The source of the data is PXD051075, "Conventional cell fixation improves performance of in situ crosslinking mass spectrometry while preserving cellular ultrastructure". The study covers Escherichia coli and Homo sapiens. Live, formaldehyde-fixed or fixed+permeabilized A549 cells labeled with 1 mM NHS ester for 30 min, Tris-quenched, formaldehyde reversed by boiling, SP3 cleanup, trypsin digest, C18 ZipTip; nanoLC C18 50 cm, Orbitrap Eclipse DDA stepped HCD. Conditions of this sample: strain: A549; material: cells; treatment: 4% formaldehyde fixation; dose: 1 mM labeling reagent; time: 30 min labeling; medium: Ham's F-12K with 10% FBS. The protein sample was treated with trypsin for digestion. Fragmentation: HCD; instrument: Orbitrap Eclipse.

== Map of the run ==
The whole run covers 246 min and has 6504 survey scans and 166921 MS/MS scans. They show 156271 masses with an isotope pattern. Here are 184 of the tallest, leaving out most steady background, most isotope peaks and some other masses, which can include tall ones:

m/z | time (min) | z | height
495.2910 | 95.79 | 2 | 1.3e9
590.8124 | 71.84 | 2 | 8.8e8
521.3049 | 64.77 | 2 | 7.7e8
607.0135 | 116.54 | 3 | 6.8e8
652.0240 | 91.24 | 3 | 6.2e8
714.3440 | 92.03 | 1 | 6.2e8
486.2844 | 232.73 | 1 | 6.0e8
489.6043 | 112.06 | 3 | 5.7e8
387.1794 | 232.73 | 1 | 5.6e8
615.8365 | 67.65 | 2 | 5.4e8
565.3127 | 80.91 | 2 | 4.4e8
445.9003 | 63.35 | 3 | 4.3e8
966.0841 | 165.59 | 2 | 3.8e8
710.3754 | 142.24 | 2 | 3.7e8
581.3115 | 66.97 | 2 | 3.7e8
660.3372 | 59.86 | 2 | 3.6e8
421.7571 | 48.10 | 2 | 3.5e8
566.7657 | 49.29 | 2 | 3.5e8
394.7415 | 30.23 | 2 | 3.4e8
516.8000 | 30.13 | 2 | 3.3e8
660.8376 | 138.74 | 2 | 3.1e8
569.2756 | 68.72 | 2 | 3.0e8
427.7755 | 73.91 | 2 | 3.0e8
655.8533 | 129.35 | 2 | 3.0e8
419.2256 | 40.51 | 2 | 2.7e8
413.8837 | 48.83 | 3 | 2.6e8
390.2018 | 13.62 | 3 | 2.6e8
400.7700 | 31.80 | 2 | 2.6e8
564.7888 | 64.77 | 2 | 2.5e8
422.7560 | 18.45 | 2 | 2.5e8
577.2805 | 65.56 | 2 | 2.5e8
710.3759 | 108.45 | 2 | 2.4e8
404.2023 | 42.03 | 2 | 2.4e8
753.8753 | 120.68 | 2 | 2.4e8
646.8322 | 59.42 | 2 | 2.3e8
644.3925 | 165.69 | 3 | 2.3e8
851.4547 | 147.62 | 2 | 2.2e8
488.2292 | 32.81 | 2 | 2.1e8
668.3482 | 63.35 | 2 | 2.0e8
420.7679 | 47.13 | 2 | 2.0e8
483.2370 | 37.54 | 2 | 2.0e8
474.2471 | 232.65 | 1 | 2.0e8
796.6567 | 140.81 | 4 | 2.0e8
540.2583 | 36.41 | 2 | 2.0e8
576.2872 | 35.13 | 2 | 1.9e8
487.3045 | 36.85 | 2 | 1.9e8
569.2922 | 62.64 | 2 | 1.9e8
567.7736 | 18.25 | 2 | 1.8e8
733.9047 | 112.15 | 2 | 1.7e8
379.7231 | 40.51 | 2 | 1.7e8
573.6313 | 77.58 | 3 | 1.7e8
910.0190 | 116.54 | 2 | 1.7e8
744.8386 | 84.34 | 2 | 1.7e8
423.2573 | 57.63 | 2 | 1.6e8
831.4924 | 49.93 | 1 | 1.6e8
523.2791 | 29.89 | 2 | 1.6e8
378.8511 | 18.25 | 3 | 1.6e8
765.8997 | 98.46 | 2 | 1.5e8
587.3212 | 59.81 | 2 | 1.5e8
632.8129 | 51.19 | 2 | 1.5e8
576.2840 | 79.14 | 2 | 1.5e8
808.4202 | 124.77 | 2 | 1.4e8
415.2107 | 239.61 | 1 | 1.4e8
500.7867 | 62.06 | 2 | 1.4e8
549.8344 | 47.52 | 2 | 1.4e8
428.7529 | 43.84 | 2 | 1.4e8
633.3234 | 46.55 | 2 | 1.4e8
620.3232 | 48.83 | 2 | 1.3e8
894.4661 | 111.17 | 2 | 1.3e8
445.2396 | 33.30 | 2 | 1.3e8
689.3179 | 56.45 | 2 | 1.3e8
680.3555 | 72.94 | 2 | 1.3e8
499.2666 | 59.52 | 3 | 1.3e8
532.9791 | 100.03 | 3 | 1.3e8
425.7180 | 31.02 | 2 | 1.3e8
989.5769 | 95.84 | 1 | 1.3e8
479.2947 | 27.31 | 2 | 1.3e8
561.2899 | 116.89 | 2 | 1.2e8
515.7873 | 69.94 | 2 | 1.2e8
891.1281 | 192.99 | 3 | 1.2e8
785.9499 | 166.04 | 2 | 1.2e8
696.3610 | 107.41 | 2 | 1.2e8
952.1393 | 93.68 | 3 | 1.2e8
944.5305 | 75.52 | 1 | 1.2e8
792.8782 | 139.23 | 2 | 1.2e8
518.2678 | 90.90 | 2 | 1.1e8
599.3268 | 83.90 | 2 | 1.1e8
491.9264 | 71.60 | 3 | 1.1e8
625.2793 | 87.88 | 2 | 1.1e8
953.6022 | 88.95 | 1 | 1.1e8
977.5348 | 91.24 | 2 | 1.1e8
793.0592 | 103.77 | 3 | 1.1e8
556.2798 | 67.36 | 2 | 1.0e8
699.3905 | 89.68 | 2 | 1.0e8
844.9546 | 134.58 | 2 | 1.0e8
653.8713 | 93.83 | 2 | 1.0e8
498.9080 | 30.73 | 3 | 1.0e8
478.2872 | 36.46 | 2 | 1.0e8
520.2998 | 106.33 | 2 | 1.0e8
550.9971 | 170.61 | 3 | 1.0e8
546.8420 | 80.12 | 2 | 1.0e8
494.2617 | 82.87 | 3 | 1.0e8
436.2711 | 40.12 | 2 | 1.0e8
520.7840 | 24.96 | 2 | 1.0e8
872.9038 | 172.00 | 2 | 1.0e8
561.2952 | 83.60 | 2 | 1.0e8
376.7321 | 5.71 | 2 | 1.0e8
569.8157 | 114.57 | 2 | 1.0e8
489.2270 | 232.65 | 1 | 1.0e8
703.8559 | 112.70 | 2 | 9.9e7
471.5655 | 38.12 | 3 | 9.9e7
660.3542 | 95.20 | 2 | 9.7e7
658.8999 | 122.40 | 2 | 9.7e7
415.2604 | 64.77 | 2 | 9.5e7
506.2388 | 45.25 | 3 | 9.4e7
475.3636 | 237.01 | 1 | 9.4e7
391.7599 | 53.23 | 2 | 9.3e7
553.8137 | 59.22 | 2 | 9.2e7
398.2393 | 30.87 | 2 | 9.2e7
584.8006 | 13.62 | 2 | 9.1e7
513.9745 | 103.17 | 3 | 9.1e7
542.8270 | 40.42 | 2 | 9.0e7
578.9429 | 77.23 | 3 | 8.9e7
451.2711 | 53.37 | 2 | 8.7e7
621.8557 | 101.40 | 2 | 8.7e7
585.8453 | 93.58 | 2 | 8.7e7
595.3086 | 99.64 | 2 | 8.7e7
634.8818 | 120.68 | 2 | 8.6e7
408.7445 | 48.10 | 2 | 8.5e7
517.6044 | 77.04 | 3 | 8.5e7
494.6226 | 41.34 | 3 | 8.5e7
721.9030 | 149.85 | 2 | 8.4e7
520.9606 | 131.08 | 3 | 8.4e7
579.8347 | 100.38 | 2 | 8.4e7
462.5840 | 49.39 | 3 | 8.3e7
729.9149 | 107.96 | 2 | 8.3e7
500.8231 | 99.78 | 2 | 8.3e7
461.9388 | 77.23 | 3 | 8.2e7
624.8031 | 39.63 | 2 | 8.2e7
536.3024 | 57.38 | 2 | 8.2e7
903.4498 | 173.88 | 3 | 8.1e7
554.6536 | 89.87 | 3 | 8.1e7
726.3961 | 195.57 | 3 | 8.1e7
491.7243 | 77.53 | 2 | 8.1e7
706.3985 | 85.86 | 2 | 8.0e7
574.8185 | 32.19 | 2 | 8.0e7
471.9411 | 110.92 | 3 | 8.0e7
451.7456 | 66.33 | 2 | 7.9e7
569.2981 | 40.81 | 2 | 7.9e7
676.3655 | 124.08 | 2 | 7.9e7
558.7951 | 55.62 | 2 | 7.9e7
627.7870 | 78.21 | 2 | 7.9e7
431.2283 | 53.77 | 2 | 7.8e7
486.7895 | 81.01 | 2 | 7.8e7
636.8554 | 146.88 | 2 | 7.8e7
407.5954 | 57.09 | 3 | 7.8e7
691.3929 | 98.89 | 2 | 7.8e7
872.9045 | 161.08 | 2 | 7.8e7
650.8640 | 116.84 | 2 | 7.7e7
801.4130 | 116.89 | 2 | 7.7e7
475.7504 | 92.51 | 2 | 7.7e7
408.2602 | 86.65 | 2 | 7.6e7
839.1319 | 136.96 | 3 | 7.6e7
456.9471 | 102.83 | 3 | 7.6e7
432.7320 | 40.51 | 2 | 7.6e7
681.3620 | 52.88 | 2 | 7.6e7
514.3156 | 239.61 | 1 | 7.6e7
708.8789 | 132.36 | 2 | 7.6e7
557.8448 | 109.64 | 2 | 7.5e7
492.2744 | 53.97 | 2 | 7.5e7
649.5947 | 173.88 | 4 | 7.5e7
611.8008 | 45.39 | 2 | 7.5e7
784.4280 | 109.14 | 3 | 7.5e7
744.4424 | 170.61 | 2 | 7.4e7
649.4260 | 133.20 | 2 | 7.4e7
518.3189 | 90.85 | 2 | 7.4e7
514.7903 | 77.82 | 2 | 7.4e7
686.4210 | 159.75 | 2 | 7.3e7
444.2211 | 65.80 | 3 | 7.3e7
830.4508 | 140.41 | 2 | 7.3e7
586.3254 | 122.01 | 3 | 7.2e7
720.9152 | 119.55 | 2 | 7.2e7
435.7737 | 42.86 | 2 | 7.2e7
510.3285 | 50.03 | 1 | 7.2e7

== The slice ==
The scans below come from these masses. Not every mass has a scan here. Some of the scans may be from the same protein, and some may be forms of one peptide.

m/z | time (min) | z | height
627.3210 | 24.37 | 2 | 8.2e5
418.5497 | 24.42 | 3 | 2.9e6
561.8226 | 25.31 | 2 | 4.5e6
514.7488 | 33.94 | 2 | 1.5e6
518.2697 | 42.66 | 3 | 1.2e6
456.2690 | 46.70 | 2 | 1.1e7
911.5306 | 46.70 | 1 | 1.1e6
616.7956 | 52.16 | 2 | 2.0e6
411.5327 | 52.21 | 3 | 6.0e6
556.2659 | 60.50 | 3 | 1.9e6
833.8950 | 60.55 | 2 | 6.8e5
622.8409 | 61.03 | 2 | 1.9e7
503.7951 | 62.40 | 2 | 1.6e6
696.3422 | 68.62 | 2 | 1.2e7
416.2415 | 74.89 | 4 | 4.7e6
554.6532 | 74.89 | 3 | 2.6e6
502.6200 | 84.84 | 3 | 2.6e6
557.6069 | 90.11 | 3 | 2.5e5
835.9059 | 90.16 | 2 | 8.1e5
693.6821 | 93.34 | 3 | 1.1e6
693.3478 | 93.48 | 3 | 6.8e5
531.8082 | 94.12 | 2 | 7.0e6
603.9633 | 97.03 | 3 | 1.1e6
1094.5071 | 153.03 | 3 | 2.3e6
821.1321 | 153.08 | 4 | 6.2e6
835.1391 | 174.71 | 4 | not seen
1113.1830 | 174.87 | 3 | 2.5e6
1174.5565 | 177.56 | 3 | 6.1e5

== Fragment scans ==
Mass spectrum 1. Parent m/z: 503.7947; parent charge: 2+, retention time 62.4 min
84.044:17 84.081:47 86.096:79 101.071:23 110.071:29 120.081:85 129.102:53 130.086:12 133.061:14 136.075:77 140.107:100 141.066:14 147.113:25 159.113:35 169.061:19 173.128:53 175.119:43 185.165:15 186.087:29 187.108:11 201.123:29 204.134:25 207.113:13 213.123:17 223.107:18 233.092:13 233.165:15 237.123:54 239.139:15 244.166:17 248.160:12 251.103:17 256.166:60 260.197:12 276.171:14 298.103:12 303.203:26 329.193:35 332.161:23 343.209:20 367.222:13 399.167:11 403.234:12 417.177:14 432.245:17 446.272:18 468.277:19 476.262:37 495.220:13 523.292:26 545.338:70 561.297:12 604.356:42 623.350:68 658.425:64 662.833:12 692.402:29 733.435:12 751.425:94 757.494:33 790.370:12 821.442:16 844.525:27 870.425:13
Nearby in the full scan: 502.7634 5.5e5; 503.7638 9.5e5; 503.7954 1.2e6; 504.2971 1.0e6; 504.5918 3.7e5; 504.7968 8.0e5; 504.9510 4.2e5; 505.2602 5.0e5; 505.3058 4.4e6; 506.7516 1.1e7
Annotated peaks: 84.081: imm K-NH3, 120.081: imm F, 175.119: y1, 239.139: b2-NH3, 256.166: b2, 329.193: y3, 403.234: b3, 468.277: y7++, 476.262: y4, 604.356: y5, 751.425: y6
Best candidate: AK[+56.0262]FKFPGR (0.90)

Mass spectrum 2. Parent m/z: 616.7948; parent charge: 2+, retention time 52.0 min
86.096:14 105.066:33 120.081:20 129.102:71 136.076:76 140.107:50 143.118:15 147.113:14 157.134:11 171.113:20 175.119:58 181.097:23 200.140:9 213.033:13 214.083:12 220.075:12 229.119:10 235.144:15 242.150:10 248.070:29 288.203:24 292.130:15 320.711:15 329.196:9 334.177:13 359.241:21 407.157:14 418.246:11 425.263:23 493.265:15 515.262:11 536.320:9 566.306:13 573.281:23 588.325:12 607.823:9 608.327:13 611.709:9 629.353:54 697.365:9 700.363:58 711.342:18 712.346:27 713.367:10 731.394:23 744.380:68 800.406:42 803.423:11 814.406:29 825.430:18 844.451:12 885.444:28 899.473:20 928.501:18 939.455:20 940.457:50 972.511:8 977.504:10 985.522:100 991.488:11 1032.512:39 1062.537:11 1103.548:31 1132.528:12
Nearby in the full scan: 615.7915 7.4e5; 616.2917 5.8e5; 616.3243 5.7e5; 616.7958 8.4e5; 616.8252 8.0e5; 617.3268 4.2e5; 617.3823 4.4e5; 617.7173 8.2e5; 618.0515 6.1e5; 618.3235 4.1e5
Annotated peaks: 86.096: imm L/I, 120.081: imm F, 175.119: y1, 220.075: a2, 248.070: b2, 288.203: y2, 425.263: y3, 493.265: y8++, 573.281: y9++, 629.353: y5, 744.380: y6, 928.501: y7, 985.522: y8
Best candidate: SC[+57.0215]GK[+56.0262]DGFHIR (0.90)

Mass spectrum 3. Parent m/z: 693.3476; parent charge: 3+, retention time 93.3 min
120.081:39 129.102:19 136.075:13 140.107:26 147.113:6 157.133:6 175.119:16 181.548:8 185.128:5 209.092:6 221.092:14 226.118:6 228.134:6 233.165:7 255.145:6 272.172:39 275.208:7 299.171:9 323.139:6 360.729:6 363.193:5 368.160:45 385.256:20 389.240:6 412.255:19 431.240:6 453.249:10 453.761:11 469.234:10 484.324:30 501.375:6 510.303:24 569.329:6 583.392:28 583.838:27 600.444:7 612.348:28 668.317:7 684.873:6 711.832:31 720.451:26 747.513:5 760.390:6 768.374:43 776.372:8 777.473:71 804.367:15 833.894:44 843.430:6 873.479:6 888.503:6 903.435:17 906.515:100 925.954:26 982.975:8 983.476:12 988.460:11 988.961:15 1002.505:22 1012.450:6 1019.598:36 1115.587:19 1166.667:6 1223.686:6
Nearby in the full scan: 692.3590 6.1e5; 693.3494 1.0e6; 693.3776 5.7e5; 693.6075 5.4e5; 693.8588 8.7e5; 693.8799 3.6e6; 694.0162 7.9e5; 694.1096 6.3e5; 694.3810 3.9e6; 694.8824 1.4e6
Annotated peaks: 175.119: y1, 228.134: b2, 412.255: b3, 431.240: y7++, 668.317: y12++, 711.832: y13++, 768.374: y14++, 833.894: y15++, 903.435: b7, 925.954: y16++, 982.975: y17++, 983.476: y17++ isotope
Best candidate: INK[+56.0262]MLSC[+57.0215]AGADRLQTGMR (0.90)

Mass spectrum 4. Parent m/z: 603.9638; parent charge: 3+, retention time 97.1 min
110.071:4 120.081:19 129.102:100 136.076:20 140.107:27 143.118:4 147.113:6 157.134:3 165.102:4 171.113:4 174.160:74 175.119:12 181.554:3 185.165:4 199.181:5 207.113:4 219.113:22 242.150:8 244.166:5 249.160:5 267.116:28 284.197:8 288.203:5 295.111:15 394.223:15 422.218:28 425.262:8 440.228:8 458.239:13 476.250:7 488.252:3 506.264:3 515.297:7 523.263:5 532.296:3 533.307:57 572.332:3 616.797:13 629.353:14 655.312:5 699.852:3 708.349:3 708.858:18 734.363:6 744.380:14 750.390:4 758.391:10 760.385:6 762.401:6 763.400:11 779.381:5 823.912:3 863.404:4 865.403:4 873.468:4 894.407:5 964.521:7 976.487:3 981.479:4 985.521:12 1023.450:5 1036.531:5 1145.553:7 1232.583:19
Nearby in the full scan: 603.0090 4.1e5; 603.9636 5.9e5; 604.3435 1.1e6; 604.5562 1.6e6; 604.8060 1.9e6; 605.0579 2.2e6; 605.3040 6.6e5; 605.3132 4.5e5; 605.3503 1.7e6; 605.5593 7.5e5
Against scan 2, the neutral mass is about 577.29 Da heavier. The peaks in common include scan 2's y1, y2, y3, y5, y6 and y8.
Annotated peaks: 110.071: imm H, 120.081: imm F, 136.076: imm Y, 175.119: y1, 267.116: a2, 288.203: y2, 295.111: b2, 425.262: y3, 572.332: y4, 616.797: y10++, 629.353: y5, 699.852: y11-H2O++, 708.858: y11++, 744.380: y6, 758.391: y12++, 823.912: y13++, 985.521: y8, 1145.553: y9, 1232.583: y10
Best candidate: YMVK[+56.0262]SC[+57.0215]GK[+56.0262]DGFHIR (0.90)

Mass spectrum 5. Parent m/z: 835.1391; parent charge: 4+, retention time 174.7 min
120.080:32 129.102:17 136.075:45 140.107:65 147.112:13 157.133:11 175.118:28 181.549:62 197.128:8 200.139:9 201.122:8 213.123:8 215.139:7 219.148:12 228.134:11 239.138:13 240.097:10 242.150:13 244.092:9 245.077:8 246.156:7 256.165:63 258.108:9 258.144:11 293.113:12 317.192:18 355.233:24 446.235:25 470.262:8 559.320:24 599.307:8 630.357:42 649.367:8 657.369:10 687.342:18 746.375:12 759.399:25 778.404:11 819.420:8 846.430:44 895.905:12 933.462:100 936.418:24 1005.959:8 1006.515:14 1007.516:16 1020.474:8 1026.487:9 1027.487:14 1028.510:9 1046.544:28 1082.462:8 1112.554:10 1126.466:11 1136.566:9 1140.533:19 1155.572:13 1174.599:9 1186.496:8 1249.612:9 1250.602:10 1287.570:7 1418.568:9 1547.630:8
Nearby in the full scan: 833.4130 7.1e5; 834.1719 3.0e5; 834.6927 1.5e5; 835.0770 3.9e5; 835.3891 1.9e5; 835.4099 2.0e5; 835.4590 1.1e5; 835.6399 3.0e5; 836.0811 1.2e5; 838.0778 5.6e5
Annotated peaks: 120.080: imm F, 136.075: imm Y, 175.118: y1, 201.122: LS internal, 239.138: b2-NH3, 240.097: EQ-H2O internal, 242.150: QL internal, 245.077: DE internal, 246.156: y2, 256.165: b2, 258.108: EQ internal, 293.113: EY internal, 317.192: y3, 355.233: b3, 446.235: y4, 470.262: b4, 559.320: y5, 599.307: b5, 630.357: y6, 746.375: b6, 759.399: y7, 846.430: y8, 933.462: y9, 936.418: b16++, 1005.959: y18-NH3++, 1046.544: y10, 1082.462: b18++, 1174.599: y11, 1287.570: y23-H2O++
Best candidate: AK[+56.0262]VDEFPLC[+57.0215]GHMVSDEYEQLSSEALEAAR (0.90)

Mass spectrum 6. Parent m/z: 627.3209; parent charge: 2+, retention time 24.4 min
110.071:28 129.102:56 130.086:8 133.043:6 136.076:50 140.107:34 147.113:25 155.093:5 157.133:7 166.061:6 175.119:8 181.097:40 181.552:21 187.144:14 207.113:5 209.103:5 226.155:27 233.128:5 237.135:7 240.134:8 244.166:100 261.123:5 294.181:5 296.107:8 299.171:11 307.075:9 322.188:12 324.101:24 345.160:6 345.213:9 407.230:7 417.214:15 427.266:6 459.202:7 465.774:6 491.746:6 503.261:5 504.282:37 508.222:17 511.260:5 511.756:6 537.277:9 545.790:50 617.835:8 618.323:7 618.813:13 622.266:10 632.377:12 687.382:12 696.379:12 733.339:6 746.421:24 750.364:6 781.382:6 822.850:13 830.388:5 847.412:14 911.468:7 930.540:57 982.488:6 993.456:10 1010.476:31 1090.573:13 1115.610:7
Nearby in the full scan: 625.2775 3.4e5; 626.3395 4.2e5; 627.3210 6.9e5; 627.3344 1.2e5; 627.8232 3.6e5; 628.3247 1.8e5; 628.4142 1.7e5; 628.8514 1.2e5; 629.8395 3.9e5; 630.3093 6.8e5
Annotated peaks: 129.102: y1-H2O, 130.086: y1-NH3, 133.043: imm C(cam), 136.076: imm Y, 147.113: y1, 226.155: y2-H2O, 233.128: PY-CO internal, 244.166: y2, 261.123: PY internal, 296.107: a2, 299.171: K[+56.0262]N internal, 324.101: b2, 345.160: C[+57.0215]K[+56.0262] internal, 407.230: y3, 427.266: K[+56.0262]NK internal, 459.202: C[+57.0215]K[+56.0262]N internal, 465.774: y7++, 503.261: NKPY internal, 504.282: y4, 508.222: b3, 537.277: y8-NH3++, 545.790: y8++, 618.813: prec-NH3++, 622.266: b4, 632.377: y5, 733.339: b5-NH3, 746.421: y6, 750.364: b5, 830.388: b6-NH3, 847.412: b6, 930.540: y7, 982.488: a7, 993.456: b7-NH3, 1010.476: b7, 1090.573: y8
Best candidate: YC[+57.0215]K[+56.0262]NKPYPK (0.90)

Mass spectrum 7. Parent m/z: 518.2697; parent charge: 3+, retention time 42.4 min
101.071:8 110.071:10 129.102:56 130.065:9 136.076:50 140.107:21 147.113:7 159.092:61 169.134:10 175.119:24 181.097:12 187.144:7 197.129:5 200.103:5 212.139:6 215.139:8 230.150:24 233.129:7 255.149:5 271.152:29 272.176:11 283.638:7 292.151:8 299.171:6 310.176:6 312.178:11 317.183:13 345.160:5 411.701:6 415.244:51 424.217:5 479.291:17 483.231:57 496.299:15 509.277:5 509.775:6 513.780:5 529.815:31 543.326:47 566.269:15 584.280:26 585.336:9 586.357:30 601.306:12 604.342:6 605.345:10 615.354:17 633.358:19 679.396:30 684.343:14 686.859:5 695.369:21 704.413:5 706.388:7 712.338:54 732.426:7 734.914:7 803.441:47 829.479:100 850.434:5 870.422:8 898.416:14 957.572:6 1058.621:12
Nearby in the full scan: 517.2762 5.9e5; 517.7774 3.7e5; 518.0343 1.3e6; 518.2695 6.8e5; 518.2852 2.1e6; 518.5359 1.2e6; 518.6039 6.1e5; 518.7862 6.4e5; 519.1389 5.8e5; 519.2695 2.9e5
Against scan 6, this peptide measures about 299.16 Da heavier. Moved by the same mass, divided by the ion's charge: scan 6's y2 to 543.326 (y4 here), y3 to 706.388 (y5 here), y4 to 803.441 (y6 here), y7++ to 615.354 (y9++ here), y8++ to 695.369 (y10++ here).
Annotated peaks: 136.076: imm Y, 175.119: y1, 543.326: y4, 615.354: y9++, 686.859: y10-NH3++, 695.369: y10++, 706.388: y5, 803.441: y6
Best candidate: YC[+57.0215]K[+56.0262]NKPYPK[+56.0262]SR (0.55) / YC[+57.0215]KNK[+56.0262]PYPK[+56.0262]SR (0.30)

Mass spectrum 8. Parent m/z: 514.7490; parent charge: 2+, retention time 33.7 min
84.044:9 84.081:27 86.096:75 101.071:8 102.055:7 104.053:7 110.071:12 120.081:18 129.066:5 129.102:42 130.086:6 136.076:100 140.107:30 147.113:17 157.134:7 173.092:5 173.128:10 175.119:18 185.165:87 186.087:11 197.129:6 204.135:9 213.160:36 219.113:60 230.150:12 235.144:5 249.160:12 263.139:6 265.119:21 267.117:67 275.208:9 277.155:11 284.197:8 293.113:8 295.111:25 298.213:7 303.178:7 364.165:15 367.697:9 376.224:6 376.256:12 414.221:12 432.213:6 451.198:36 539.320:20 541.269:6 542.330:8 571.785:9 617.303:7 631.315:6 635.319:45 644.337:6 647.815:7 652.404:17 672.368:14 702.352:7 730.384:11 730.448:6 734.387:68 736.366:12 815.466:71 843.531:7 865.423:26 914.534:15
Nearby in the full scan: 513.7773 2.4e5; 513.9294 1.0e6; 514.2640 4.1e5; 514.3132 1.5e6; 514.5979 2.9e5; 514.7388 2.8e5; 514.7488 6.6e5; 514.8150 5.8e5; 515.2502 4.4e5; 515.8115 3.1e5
Relative to scan 4, the neutral mass is about 781.39 Da lighter. Recurring here: that scan's b2. Shifted by that mass, divided by the ion's charge: that scan's y8 to 204.135 (y2 here), y9 to 364.165 (y3 here), y10 to 451.198 (y4 here), y12++ to 367.697 (y6++ here).
Annotated peaks: 84.081: imm K-NH3, 104.053: imm M, 129.102: y1-H2O, 130.086: y1-NH3, 136.076: imm Y, 147.113: y1, 204.135: y2, 267.117: a2, 295.111: b2, 364.165: y3, 367.697: y6++, 451.198: y4, 617.303: y5-H2O, 635.319: y5, 734.387: y6, 865.423: y7
Best candidate: YMVK[+56.0262]SC[+57.0215]GK (0.90)

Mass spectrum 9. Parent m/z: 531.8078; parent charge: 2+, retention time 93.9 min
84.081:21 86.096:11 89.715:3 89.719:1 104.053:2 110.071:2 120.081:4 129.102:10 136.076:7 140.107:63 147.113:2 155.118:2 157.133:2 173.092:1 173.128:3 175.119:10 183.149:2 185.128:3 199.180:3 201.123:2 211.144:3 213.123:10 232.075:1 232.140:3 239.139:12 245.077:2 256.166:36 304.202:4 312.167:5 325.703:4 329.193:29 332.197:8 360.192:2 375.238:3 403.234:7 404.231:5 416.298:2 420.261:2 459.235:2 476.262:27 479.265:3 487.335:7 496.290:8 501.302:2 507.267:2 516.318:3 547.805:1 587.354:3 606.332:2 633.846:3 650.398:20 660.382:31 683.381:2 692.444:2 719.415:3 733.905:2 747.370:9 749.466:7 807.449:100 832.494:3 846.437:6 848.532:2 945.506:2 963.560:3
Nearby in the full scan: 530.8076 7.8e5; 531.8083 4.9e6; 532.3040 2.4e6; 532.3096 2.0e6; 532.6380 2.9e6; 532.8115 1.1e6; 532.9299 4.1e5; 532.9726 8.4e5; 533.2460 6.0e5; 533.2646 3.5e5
Compared with scan 1, the neutral mass is about 56.03 Da heavier. The peaks in common include that scan's b2, b3, y1, y3 and y4. Moved by the same mass, divided by the ion's charge: that scan's y5 to 660.382, y6 to 807.449, y7++ to 496.290.
Annotated peaks: 120.081: imm F, 175.119: y1, 232.140: y2, 239.139: b2-NH3, 256.166: b2, 304.202: K[+56.0262]F-CO internal, 312.167: y3-NH3, 329.193: y3, 332.197: K[+56.0262]F internal, 375.238: a3, 403.234: b3, 404.231: y6++, 459.235: y4-NH3, 476.262: y4, 479.265: FK[+56.0262]F internal, 496.290: y7++, 516.318: K[+56.0262]FK[+56.0262] internal, 587.354: b4, 660.382: y5, 807.449: y6
Best candidate: AK[+56.0262]FK[+56.0262]FPGR (0.90)

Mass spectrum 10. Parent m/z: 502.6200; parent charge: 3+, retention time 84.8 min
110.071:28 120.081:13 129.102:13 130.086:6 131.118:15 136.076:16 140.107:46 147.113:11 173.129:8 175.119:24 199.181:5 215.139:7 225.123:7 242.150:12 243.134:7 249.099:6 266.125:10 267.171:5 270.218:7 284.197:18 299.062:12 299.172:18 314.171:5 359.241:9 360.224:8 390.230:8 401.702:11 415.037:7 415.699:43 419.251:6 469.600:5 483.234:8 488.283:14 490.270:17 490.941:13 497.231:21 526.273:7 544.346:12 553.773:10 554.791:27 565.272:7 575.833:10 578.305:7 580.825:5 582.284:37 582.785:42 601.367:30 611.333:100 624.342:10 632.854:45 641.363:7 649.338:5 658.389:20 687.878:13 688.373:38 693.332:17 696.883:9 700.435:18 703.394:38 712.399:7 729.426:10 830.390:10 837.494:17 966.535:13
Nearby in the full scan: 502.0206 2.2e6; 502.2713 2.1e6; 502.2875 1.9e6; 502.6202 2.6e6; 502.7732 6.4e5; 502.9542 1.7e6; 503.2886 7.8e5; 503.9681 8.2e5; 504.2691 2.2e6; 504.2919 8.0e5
Annotated peaks: 110.071: imm H, 175.119: y1, 225.123: b2-NH3, 242.150: b2, 314.171: IEA internal, 359.241: y3, 419.251: y7++, 488.283: y4, 565.272: NK[+56.0262]EH internal, 575.833: y9++, 601.367: y5, 624.342: y10-NH3++, 632.854: y10++, 687.878: y11-H2O++, 688.373: y11-NH3++, 696.883: y11++, 700.435: y6, 837.494: y7, 966.535: y8
Best candidate: LQNK[+56.0262]EHVIEALR (0.90)

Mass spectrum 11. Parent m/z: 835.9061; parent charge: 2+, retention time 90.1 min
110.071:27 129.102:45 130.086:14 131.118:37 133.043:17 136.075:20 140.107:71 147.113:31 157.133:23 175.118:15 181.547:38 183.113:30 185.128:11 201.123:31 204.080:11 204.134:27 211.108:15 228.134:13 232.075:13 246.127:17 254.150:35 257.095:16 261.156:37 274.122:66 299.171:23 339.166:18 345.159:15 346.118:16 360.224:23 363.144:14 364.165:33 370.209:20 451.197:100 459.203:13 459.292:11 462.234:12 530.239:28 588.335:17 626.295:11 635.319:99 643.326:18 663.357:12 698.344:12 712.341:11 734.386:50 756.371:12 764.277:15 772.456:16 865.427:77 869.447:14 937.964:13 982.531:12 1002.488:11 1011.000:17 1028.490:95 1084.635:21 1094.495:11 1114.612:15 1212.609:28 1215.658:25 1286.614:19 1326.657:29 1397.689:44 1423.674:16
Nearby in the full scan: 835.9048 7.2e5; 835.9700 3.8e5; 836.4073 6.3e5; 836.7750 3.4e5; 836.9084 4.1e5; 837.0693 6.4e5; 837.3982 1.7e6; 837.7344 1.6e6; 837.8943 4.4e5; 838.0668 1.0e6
Relative to scan 8, this peptide measures about 642.31 Da heavier. Recurring here: that scan's y1, y2, y3, y4, y5, y6 and y7.
Annotated peaks: 129.102: y1-H2O, 130.086: y1-NH3, 133.043: imm C(cam), 136.075: imm Y, 147.113: y1, 204.080: C[+57.0215]A-CO internal, 204.134: y2, 232.075: C[+57.0215]A internal, 246.127: a2, 274.122: b2, 299.171: NK[+56.0262] internal, 345.159: b3, 346.118: C[+57.0215]AN internal, 364.165: y3, 370.209: ANK[+56.0262] internal, 451.197: y4, 459.203: b4, 462.234: NK[+56.0262]Y internal, 530.239: C[+57.0215]ANK[+56.0262] internal, 626.295: b5-NH3, 635.319: y5, 643.326: b5, 734.386: y6, 865.427: y7, 1028.490: y8, 1212.609: y9, 1326.657: y10, 1397.689: y11
Best candidate: IC[+57.0215]ANK[+56.0262]YMVK[+56.0262]SC[+57.0215]GK (0.90)

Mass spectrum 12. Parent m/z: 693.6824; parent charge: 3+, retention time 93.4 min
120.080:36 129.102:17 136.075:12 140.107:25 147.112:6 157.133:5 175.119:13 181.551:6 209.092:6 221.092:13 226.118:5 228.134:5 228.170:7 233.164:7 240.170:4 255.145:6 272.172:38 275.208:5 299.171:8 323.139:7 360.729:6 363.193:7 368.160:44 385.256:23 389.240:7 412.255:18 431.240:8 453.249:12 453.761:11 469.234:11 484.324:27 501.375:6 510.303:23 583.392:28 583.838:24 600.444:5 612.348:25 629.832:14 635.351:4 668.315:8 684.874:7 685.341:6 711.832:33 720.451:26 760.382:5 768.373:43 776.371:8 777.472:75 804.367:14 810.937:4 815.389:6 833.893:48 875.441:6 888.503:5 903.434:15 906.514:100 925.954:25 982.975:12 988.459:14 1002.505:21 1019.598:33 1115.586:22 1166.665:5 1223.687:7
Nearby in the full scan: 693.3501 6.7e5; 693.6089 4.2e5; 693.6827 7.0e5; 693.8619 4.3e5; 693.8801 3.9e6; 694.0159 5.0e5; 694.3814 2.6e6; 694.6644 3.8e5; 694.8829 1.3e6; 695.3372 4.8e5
Annotated peaks: 175.119: y1, 228.134: b2, 412.255: b3, 431.240: y7++, 668.315: y12++, 711.832: y13++, 768.373: y14++, 833.893: y15++, 875.441: a7, 903.434: b7, 925.954: y16++, 982.975: y17++
Best candidate: INK[+56.0262]MLSC[+57.0215]AGADRLQTGMR at M+1 (0.90)

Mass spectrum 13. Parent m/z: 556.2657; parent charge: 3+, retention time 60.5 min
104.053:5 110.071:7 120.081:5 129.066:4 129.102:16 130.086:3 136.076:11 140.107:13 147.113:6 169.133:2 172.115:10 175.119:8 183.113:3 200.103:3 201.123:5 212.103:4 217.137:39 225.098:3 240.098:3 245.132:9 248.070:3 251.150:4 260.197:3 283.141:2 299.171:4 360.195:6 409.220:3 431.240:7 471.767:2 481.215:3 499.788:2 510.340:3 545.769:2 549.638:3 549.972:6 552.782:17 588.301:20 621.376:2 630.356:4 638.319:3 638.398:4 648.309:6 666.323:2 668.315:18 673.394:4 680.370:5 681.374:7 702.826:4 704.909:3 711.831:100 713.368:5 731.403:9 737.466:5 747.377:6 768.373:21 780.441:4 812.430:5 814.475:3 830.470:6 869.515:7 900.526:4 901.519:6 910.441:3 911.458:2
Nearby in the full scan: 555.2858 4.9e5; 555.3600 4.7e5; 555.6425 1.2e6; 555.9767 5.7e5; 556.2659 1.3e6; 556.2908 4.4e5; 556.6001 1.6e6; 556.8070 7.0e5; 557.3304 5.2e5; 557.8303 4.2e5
Compared with scan 3, the neutral mass is about 411.25 Da lighter. Recurring here: scan 3's y1, y7++, y12++, y13++ and y14++.
Annotated peaks: 104.053: imm M, 129.066: AG internal, 175.119: y1, 183.113: LS-H2O internal, 200.103: AGA internal, 201.123: LS internal, 217.137: a2, 245.132: b2, 248.070: SC[+57.0215] internal, 431.240: y7++, 552.782: y10++, 588.301: y11++, 668.315: y12++, 702.826: y13-H2O++, 711.831: y13++, 768.373: y14++
Best candidate: MLSC[+57.0215]AGADRLQTGMR (0.99)

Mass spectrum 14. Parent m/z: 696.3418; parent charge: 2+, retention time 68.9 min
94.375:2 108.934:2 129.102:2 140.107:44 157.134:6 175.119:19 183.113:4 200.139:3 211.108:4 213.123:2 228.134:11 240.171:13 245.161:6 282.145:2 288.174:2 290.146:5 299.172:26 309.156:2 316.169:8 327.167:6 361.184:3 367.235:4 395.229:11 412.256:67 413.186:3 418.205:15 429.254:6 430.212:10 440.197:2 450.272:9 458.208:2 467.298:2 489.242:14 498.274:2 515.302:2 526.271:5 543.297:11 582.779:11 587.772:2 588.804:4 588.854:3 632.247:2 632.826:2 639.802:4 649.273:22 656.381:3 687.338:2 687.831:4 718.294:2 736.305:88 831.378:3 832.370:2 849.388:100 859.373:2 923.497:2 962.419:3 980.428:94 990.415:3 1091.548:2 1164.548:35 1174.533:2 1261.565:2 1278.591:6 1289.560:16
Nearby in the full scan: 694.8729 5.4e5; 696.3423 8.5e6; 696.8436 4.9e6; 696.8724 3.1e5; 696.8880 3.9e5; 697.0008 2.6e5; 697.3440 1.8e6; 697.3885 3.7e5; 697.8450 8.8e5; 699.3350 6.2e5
Against scan 3, the neutral mass is about 686.35 Da lighter. Recurring here: that scan's b2, b3 and y1. Moved by the same mass, divided by the ion's charge: that scan's y16++ to 582.779 (y10++ here), y17++ to 639.802 (y11++ here).
Annotated peaks: 175.119: y1, 200.139: a2, 211.108: b2-NH3, 228.134: b2, 288.174: K[+56.0262]M-CO internal, 290.146: y2, 299.172: NK[+56.0262] internal, 316.169: K[+56.0262]M internal, 361.184: y3, 395.229: b3-NH3, 412.256: b3, 418.205: y4, 429.254: K[+56.0262]ML internal, 430.212: NK[+56.0262]M internal, 489.242: y5, 515.302: a4, 526.271: b4-NH3, 543.297: b4, 582.779: y10++, 632.247: y6-NH3, 639.802: y11++, 649.273: y6, 656.381: b5, 687.338: prec-H2O++, 687.831: prec-NH3++, 718.294: y7-H2O, 736.305: y7, 831.378: y8-H2O, 832.370: y8-NH3, 849.388: y8, 962.419: y9-H2O, 980.428: y9, 1164.548: y10, 1261.565: y11-NH3, 1278.591: y11
Best candidate: INK[+56.0262]MLSC[+57.0215]AGADR (0.90)

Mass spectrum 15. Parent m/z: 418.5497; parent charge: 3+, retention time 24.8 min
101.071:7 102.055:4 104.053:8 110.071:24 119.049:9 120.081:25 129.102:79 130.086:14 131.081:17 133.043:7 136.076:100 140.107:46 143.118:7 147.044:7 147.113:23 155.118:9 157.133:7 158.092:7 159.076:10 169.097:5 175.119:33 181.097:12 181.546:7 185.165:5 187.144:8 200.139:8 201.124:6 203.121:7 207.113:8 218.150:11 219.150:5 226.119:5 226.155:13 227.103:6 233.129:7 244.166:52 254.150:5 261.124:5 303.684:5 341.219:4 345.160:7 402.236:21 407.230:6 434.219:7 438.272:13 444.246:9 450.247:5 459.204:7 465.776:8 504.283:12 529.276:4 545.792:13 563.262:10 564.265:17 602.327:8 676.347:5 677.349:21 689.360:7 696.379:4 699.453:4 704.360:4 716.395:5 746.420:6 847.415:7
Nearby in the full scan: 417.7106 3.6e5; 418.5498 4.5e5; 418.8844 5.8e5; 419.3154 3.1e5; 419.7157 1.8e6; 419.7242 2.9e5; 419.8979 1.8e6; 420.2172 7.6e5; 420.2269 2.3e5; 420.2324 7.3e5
Same neutral mass as scan 6, in a different charge state and at about the same time. Recurring here: that scan's b6, y1, y2, y3, y4, y6, y7++ and y8++.
Annotated peaks: 129.102: y1-H2O, 130.086: y1-NH3, 133.043: imm C(cam), 136.076: imm Y, 147.113: y1, 226.155: y2-H2O, 244.166: y2, 407.230: y3, 459.204: C[+57.0215]K[+56.0262]N internal, 465.776: y7++, 504.283: y4, 545.792: y8++, 746.420: y6, 847.415: b6
Best candidate: YC[+57.0215]K[+56.0262]NKPYPK (0.80) / YC[+57.0215]KNK[+56.0262]PYPK (0.10)

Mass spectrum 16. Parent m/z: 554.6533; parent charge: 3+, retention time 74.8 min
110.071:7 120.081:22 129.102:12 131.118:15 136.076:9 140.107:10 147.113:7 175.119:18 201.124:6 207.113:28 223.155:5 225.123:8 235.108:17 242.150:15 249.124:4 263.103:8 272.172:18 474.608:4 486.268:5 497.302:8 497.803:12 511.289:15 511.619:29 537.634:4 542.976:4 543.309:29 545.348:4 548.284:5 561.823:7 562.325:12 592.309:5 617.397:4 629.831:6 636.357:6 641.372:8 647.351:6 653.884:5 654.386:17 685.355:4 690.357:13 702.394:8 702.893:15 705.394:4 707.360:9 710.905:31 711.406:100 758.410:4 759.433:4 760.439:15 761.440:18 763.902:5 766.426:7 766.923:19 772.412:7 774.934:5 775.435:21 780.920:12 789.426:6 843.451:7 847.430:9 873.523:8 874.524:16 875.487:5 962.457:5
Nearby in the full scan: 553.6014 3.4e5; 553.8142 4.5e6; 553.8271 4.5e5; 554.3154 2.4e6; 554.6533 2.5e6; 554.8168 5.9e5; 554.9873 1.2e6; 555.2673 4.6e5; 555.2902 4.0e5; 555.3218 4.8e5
Compared with scan 10, the neutral mass is about 156.10 Da heavier. The peaks in common include that scan's b2 and y1. Shifted by that mass, divided by the ion's charge: that scan's y7++ to 497.302 (y8++ here), y9++ to 653.884 (y10++ here), y10++ to 710.905 (y11++ here), y11++ to 774.934 (y12++ here).
Annotated peaks: 110.071: imm H, 175.119: y1, 225.123: b2-NH3, 242.150: b2, 497.302: y8++, 561.823: y9++, 653.884: y10++, 702.394: y11-NH3++, 710.905: y11++, 766.426: y12-NH3++, 774.934: y12++
Best candidate: LQNK[+56.0262]EHVIEALRR (0.90)

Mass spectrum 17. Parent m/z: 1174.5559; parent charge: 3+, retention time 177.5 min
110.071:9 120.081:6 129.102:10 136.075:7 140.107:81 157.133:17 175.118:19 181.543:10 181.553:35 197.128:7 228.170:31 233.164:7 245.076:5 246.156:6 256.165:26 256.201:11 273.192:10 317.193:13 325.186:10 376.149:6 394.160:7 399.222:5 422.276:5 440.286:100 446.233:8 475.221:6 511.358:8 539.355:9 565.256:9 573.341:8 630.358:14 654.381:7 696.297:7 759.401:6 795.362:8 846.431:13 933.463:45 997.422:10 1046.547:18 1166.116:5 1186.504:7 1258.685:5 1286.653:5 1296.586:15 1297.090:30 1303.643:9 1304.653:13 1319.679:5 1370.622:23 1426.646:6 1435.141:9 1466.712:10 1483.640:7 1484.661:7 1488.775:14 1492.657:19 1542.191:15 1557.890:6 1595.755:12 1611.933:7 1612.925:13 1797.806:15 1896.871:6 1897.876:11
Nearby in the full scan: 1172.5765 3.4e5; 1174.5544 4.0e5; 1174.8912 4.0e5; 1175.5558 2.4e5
Compared with scan 5, the neutral mass is about 184.12 Da heavier. The peaks in common include that scan's y2, y3, y4, y6, y7, y8, y9 and y10. Moved by the same mass: scan 5's b2 to 440.286 (b3 here), b3 to 539.355 (b4 here), b4 to 654.381 (b5 here).
Annotated peaks: 110.071: imm H, 120.081: imm F, 136.075: imm Y, 157.133: a1, 175.118: y1, 228.170: a2, 245.076: DE internal, 246.156: y2, 256.165: b2, 317.193: y3, 399.222: K[+56.0262]VD internal, 422.276: b3-H2O, 440.286: b3, 446.233: y4, 511.358: a4, 539.355: b4, 565.256: PLC[+57.0215]GH internal, 630.358: y6, 654.381: b5, 696.297: PLC[+57.0215]GHM internal, 759.401: y7, 846.431: y8, 933.463: y9, 1046.547: y10, 1296.586: y23++, 1297.090: y23++ isotope, 1303.643: y12, 1304.653: y12 isotope, 1466.712: y13, 1483.640: y26-NH3++, 1595.755: y14, 1797.806: y16, 1896.871: y17, 1897.876: y17 isotope
Best candidate: K[+56.0262]AK[+56.0262]VDEFPLC[+57.0215]GHMVSDEYEQLSSEALEAAR (0.90)

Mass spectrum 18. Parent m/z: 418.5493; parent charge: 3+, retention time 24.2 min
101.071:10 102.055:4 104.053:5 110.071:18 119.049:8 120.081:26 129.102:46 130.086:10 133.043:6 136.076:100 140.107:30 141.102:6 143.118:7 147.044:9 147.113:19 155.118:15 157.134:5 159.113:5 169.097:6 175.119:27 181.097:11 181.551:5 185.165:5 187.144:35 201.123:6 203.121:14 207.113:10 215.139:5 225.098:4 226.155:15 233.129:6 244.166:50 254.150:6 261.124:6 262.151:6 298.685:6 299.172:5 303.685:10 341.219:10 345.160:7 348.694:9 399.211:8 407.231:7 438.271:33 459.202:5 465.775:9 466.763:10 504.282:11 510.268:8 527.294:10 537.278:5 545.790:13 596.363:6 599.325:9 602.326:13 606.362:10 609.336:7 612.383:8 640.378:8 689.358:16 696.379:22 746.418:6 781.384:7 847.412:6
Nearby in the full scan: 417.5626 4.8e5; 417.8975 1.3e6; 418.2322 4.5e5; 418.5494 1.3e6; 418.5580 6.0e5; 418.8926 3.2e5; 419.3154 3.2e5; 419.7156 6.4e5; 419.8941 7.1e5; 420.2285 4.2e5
Same neutral mass as scan 6, at another charge and at about the same time. Recurring here: that scan's b6, y1, y2, y3, y4, y6, y7++ and y8++.
Annotated peaks: 129.102: y1-H2O, 130.086: y1-NH3, 133.043: imm C(cam), 136.076: imm Y, 147.113: y1, 226.155: y2-H2O, 244.166: y2, 407.231: y3, 459.202: C[+57.0215]K[+56.0262]N internal, 465.775: y7++, 504.282: y4, 537.278: y8-NH3++, 545.790: y8++, 746.418: y6, 847.412: b6
Best candidate: YC[+57.0215]K[+56.0262]NKPYPK (0.80) / YC[+57.0215]KNK[+56.0262]PYPK (0.10)

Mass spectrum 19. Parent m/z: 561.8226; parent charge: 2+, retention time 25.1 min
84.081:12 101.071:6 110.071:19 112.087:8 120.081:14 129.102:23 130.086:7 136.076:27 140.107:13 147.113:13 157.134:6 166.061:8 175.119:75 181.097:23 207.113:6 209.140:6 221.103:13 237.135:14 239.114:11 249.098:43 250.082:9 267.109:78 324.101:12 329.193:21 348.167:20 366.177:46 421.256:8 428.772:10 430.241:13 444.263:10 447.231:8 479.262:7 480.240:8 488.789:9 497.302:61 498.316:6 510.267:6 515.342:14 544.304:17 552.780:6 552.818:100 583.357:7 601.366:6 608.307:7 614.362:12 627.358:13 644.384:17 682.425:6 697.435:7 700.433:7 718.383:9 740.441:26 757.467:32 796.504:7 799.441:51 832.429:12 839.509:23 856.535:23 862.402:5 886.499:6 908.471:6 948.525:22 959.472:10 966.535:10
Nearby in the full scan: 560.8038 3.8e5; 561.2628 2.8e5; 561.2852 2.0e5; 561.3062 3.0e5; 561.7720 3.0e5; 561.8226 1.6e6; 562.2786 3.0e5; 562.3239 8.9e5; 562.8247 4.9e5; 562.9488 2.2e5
Annotated peaks: 110.071: imm H, 112.087: imm R-NH3, 175.119: y1, 209.140: HV-CO internal, 237.135: HV internal, 239.114: a2, 249.098: b2-H2O, 267.109: b2, 348.167: b3-H2O, 366.177: b3, 428.772: y7++, 479.262: b4, 488.789: y8-NH3++, 497.302: y8++, 498.316: y4-NH3, 515.342: y4, 552.818: prec-H2O++, 608.307: b5, 627.358: y5-NH3, 644.384: y5, 740.441: y6-NH3, 757.467: y6, 839.509: y7-NH3, 856.535: y7, 948.525: b8
Best candidate: EHVIEALRR (0.99)

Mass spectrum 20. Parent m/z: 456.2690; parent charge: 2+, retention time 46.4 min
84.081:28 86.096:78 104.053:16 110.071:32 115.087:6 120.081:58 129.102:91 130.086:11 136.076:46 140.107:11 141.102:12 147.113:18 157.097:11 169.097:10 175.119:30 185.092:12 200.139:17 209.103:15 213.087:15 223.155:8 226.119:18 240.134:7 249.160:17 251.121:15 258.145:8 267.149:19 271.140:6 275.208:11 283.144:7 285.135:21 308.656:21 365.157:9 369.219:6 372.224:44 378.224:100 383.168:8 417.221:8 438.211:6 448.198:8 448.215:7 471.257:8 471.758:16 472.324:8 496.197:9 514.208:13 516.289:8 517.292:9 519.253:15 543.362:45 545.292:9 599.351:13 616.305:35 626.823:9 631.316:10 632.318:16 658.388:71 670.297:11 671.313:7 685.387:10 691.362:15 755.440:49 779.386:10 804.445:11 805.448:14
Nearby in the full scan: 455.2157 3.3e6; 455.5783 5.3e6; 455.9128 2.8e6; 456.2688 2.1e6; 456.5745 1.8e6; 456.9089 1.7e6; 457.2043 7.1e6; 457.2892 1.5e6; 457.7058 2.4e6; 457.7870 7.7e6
Annotated peaks: 86.096: imm L/I, 129.102: a2, 157.097: b2, 175.119: y1, 378.224: y6++, 472.324: y3, 543.362: y4, 658.388: y5, 755.440: y6
Best candidate: GVPDAK[+56.0262]IR (0.90)

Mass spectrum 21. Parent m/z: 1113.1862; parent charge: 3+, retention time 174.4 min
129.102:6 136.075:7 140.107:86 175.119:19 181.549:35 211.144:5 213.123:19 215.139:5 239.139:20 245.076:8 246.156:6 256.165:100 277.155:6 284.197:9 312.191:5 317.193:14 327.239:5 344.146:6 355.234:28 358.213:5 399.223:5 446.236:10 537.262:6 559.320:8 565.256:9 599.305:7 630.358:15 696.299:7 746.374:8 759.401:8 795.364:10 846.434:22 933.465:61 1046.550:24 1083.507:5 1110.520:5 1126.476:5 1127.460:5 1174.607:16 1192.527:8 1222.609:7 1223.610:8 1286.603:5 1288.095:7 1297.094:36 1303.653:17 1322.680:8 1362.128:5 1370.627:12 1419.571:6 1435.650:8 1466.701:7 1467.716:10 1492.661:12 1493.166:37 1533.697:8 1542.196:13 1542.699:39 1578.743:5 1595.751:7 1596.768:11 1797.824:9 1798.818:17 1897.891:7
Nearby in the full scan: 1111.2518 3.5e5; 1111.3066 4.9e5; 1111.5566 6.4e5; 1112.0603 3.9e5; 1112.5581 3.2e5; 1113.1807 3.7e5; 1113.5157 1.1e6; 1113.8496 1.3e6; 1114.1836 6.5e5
Same neutral mass as scan 5, at another charge and at about the same time. Recurring here: scan 5's y4, y5, y6, y7, y8, y9, y10 and y11.
Annotated peaks: 136.075: imm Y, 175.119: y1, 211.144: PL internal, 239.139: b2-NH3, 245.076: DE internal, 246.156: y2, 256.165: b2, 284.197: K[+56.0262]V internal, 317.193: y3, 327.239: a3, 344.146: VDE internal, 355.234: b3, 358.213: FPL internal, 399.223: K[+56.0262]VD internal, 446.236: y4, 559.320: y5, 565.256: PLC[+57.0215]GH internal, 599.305: b5, 630.358: y6, 696.299: PLC[+57.0215]GHM internal, 746.374: b6, 759.401: y7, 846.434: y8, 933.465: y9, 1046.550: y10, 1174.607: y11, 1303.653: y12, 1466.701: y13, 1467.716: y13 isotope, 1578.743: y14-NH3, 1595.751: y14, 1596.768: y14 isotope, 1797.824: y16, 1798.818: y16 isotope
Best candidate: AK[+56.0262]VDEFPLC[+57.0215]GHMVSDEYEQLSSEALEAAR (0.90)

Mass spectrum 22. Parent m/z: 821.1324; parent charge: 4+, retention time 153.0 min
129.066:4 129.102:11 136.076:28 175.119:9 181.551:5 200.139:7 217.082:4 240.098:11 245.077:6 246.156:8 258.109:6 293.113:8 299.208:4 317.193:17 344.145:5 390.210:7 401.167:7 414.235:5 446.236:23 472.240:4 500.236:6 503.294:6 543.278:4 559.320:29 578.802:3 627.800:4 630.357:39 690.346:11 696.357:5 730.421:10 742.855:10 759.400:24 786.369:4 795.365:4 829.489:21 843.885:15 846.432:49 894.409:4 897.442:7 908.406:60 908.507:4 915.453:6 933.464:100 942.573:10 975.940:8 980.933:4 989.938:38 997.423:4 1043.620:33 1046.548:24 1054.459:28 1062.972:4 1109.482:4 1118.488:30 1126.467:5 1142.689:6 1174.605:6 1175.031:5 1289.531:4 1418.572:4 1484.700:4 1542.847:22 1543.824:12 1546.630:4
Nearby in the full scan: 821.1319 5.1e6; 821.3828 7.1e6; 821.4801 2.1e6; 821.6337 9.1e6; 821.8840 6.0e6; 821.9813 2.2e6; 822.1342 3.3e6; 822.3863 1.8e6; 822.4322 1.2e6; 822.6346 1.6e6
Against scan 5, this peptide measures about 56.03 Da lighter. Recurring here: scan 5's y4, y5, y6, y7, y8, y9, y10 and y11. Shifted by that mass: scan 5's b2 to 200.139, b3 to 299.208, b4 to 414.235, b5 to 543.278, b6 to 690.346.
Annotated peaks: 136.076: imm Y, 175.119: y1, 200.139: b2, 217.082: SE internal, 240.098: EQ-H2O internal, 245.077: DE internal, 246.156: y2, 258.109: EQ internal, 293.113: EY internal, 299.208: b3, 317.193: y3, 344.145: VDE internal, 414.235: b4, 446.236: y4, 472.240: KVDE internal, 543.278: b5, 559.320: y5, 578.802: y11-H2O++, 627.800: b11++, 630.357: y6, 690.346: b6, 742.855: b13++, 759.400: y7, 786.369: b14++, 843.885: b15++, 846.432: y8, 908.406: b16++, 915.453: y9-H2O, 933.464: y9, 980.933: b17-H2O++, 989.938: b17++, 1046.548: y10, 1054.459: b18++, 1109.482: b19-H2O++, 1118.488: b19++, 1174.605: y11, 1175.031: b20++, 1484.700: b13
Best candidate: AKVDEFPLC[+57.0215]GHMVSDEYEQLSSEALEAAR (0.99)

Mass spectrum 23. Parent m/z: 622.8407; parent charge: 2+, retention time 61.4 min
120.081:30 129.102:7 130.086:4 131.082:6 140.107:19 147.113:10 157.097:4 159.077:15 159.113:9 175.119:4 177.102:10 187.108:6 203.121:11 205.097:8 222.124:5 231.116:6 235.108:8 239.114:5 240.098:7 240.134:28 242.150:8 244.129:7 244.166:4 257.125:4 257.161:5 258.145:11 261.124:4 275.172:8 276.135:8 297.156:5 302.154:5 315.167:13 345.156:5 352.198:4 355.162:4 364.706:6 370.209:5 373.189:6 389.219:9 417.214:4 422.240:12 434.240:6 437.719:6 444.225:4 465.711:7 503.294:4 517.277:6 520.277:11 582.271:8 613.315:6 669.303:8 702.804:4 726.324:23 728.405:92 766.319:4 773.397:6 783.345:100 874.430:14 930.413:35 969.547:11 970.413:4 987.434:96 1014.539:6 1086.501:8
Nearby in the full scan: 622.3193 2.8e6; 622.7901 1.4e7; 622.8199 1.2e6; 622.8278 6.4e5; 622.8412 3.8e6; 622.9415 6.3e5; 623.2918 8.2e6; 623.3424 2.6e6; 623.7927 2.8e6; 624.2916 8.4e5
Annotated peaks: 120.081: imm F, 175.119: y1, 276.135: b3, 364.706: y7++, 503.294: y5, 517.277: b5, 728.405: y7, 969.547: y9
Best candidate: GAFGK[+56.0262]PQGTVAR (0.40)

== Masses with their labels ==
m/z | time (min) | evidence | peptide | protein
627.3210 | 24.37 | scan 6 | YC[+57.0215]K[+56.0262]NKPYPK | RPL10 (or a close relative)
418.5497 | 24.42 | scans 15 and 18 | YC[+57.0215]K[+56.0262]NKPYPK (site uncertain) | RPL10 (or a close relative)
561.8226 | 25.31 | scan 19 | EHVIEALRR | RPL10 (or a close relative)
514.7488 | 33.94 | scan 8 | YMVK[+56.0262]SC[+57.0215]GK | RPL10
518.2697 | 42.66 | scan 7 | YC[+57.0215]K[+56.0262]NKPYPK[+56.0262]SR (site uncertain) | RPL10 (or a close relative)
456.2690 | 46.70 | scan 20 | GVPDAK[+56.0262]IR | RPL10 (or a close relative)
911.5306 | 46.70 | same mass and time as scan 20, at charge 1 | GVPDAK[+56.0262]IR | RPL10 (or a close relative)
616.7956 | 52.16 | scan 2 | SC[+57.0215]GK[+56.0262]DGFHIR | RPL10
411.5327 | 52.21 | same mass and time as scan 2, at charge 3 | SC[+57.0215]GK[+56.0262]DGFHIR | RPL10
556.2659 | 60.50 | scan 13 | MLSC[+57.0215]AGADRLQTGMR | RPL10 (or a close relative)
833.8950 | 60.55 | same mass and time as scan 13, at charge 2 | MLSC[+57.0215]AGADRLQTGMR | RPL10 (or a close relative)
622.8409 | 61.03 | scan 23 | GAFGK[+56.0262]PQGTVAR (only a guess) | RPL10 (or a close relative), if the peptide is right
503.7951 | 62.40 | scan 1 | AK[+56.0262]FKFPGR | RPL10 (or a close relative)
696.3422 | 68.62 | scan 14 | INK[+56.0262]MLSC[+57.0215]AGADR | RPL10 (or a close relative)
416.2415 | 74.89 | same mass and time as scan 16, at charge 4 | LQNK[+56.0262]EHVIEALRR | RPL10
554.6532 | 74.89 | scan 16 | LQNK[+56.0262]EHVIEALRR | RPL10
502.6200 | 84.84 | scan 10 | LQNK[+56.0262]EHVIEALR | RPL10
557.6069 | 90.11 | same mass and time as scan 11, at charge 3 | IC[+57.0215]ANK[+56.0262]YMVK[+56.0262]SC[+57.0215]GK | RPL10
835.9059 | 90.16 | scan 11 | IC[+57.0215]ANK[+56.0262]YMVK[+56.0262]SC[+57.0215]GK | RPL10
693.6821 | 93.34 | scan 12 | INK[+56.0262]MLSC[+57.0215]AGADRLQTGMR at M+1 | RPL10 (or a close relative)
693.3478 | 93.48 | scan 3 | INK[+56.0262]MLSC[+57.0215]AGADRLQTGMR | RPL10 (or a close relative)
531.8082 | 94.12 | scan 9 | AK[+56.0262]FK[+56.0262]FPGR | RPL10 (or a close relative)
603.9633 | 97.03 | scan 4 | YMVK[+56.0262]SC[+57.0215]GK[+56.0262]DGFHIR | RPL10
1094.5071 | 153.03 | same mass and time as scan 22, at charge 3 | AKVDEFPLC[+57.0215]GHMVSDEYEQLSSEALEAAR | RPL10
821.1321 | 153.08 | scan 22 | AKVDEFPLC[+57.0215]GHMVSDEYEQLSSEALEAAR | RPL10
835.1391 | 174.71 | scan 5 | AK[+56.0262]VDEFPLC[+57.0215]GHMVSDEYEQLSSEALEAAR | RPL10
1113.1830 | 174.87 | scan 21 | AK[+56.0262]VDEFPLC[+57.0215]GHMVSDEYEQLSSEALEAAR | RPL10
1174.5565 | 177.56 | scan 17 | K[+56.0262]AK[+56.0262]VDEFPLC[+57.0215]GHMVSDEYEQLSSEALEAAR | RPL10

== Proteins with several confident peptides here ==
- Scans 1, 2, 3, 4, 5, 6, 7, 8, 9, 10, 11, 12, 13, 14, 15, 16, 17, 18, 19, 20, 21 and 22: 16 peptides of Large ribosomal subunit protein uL16 (RPL10, P27635). These scans cover residues 11-21, 25-32, 40-88, 99-116 and 142-162 of its 214 residues. 8 of the peptides could also come from a close relative. Scan 23 may belong here too.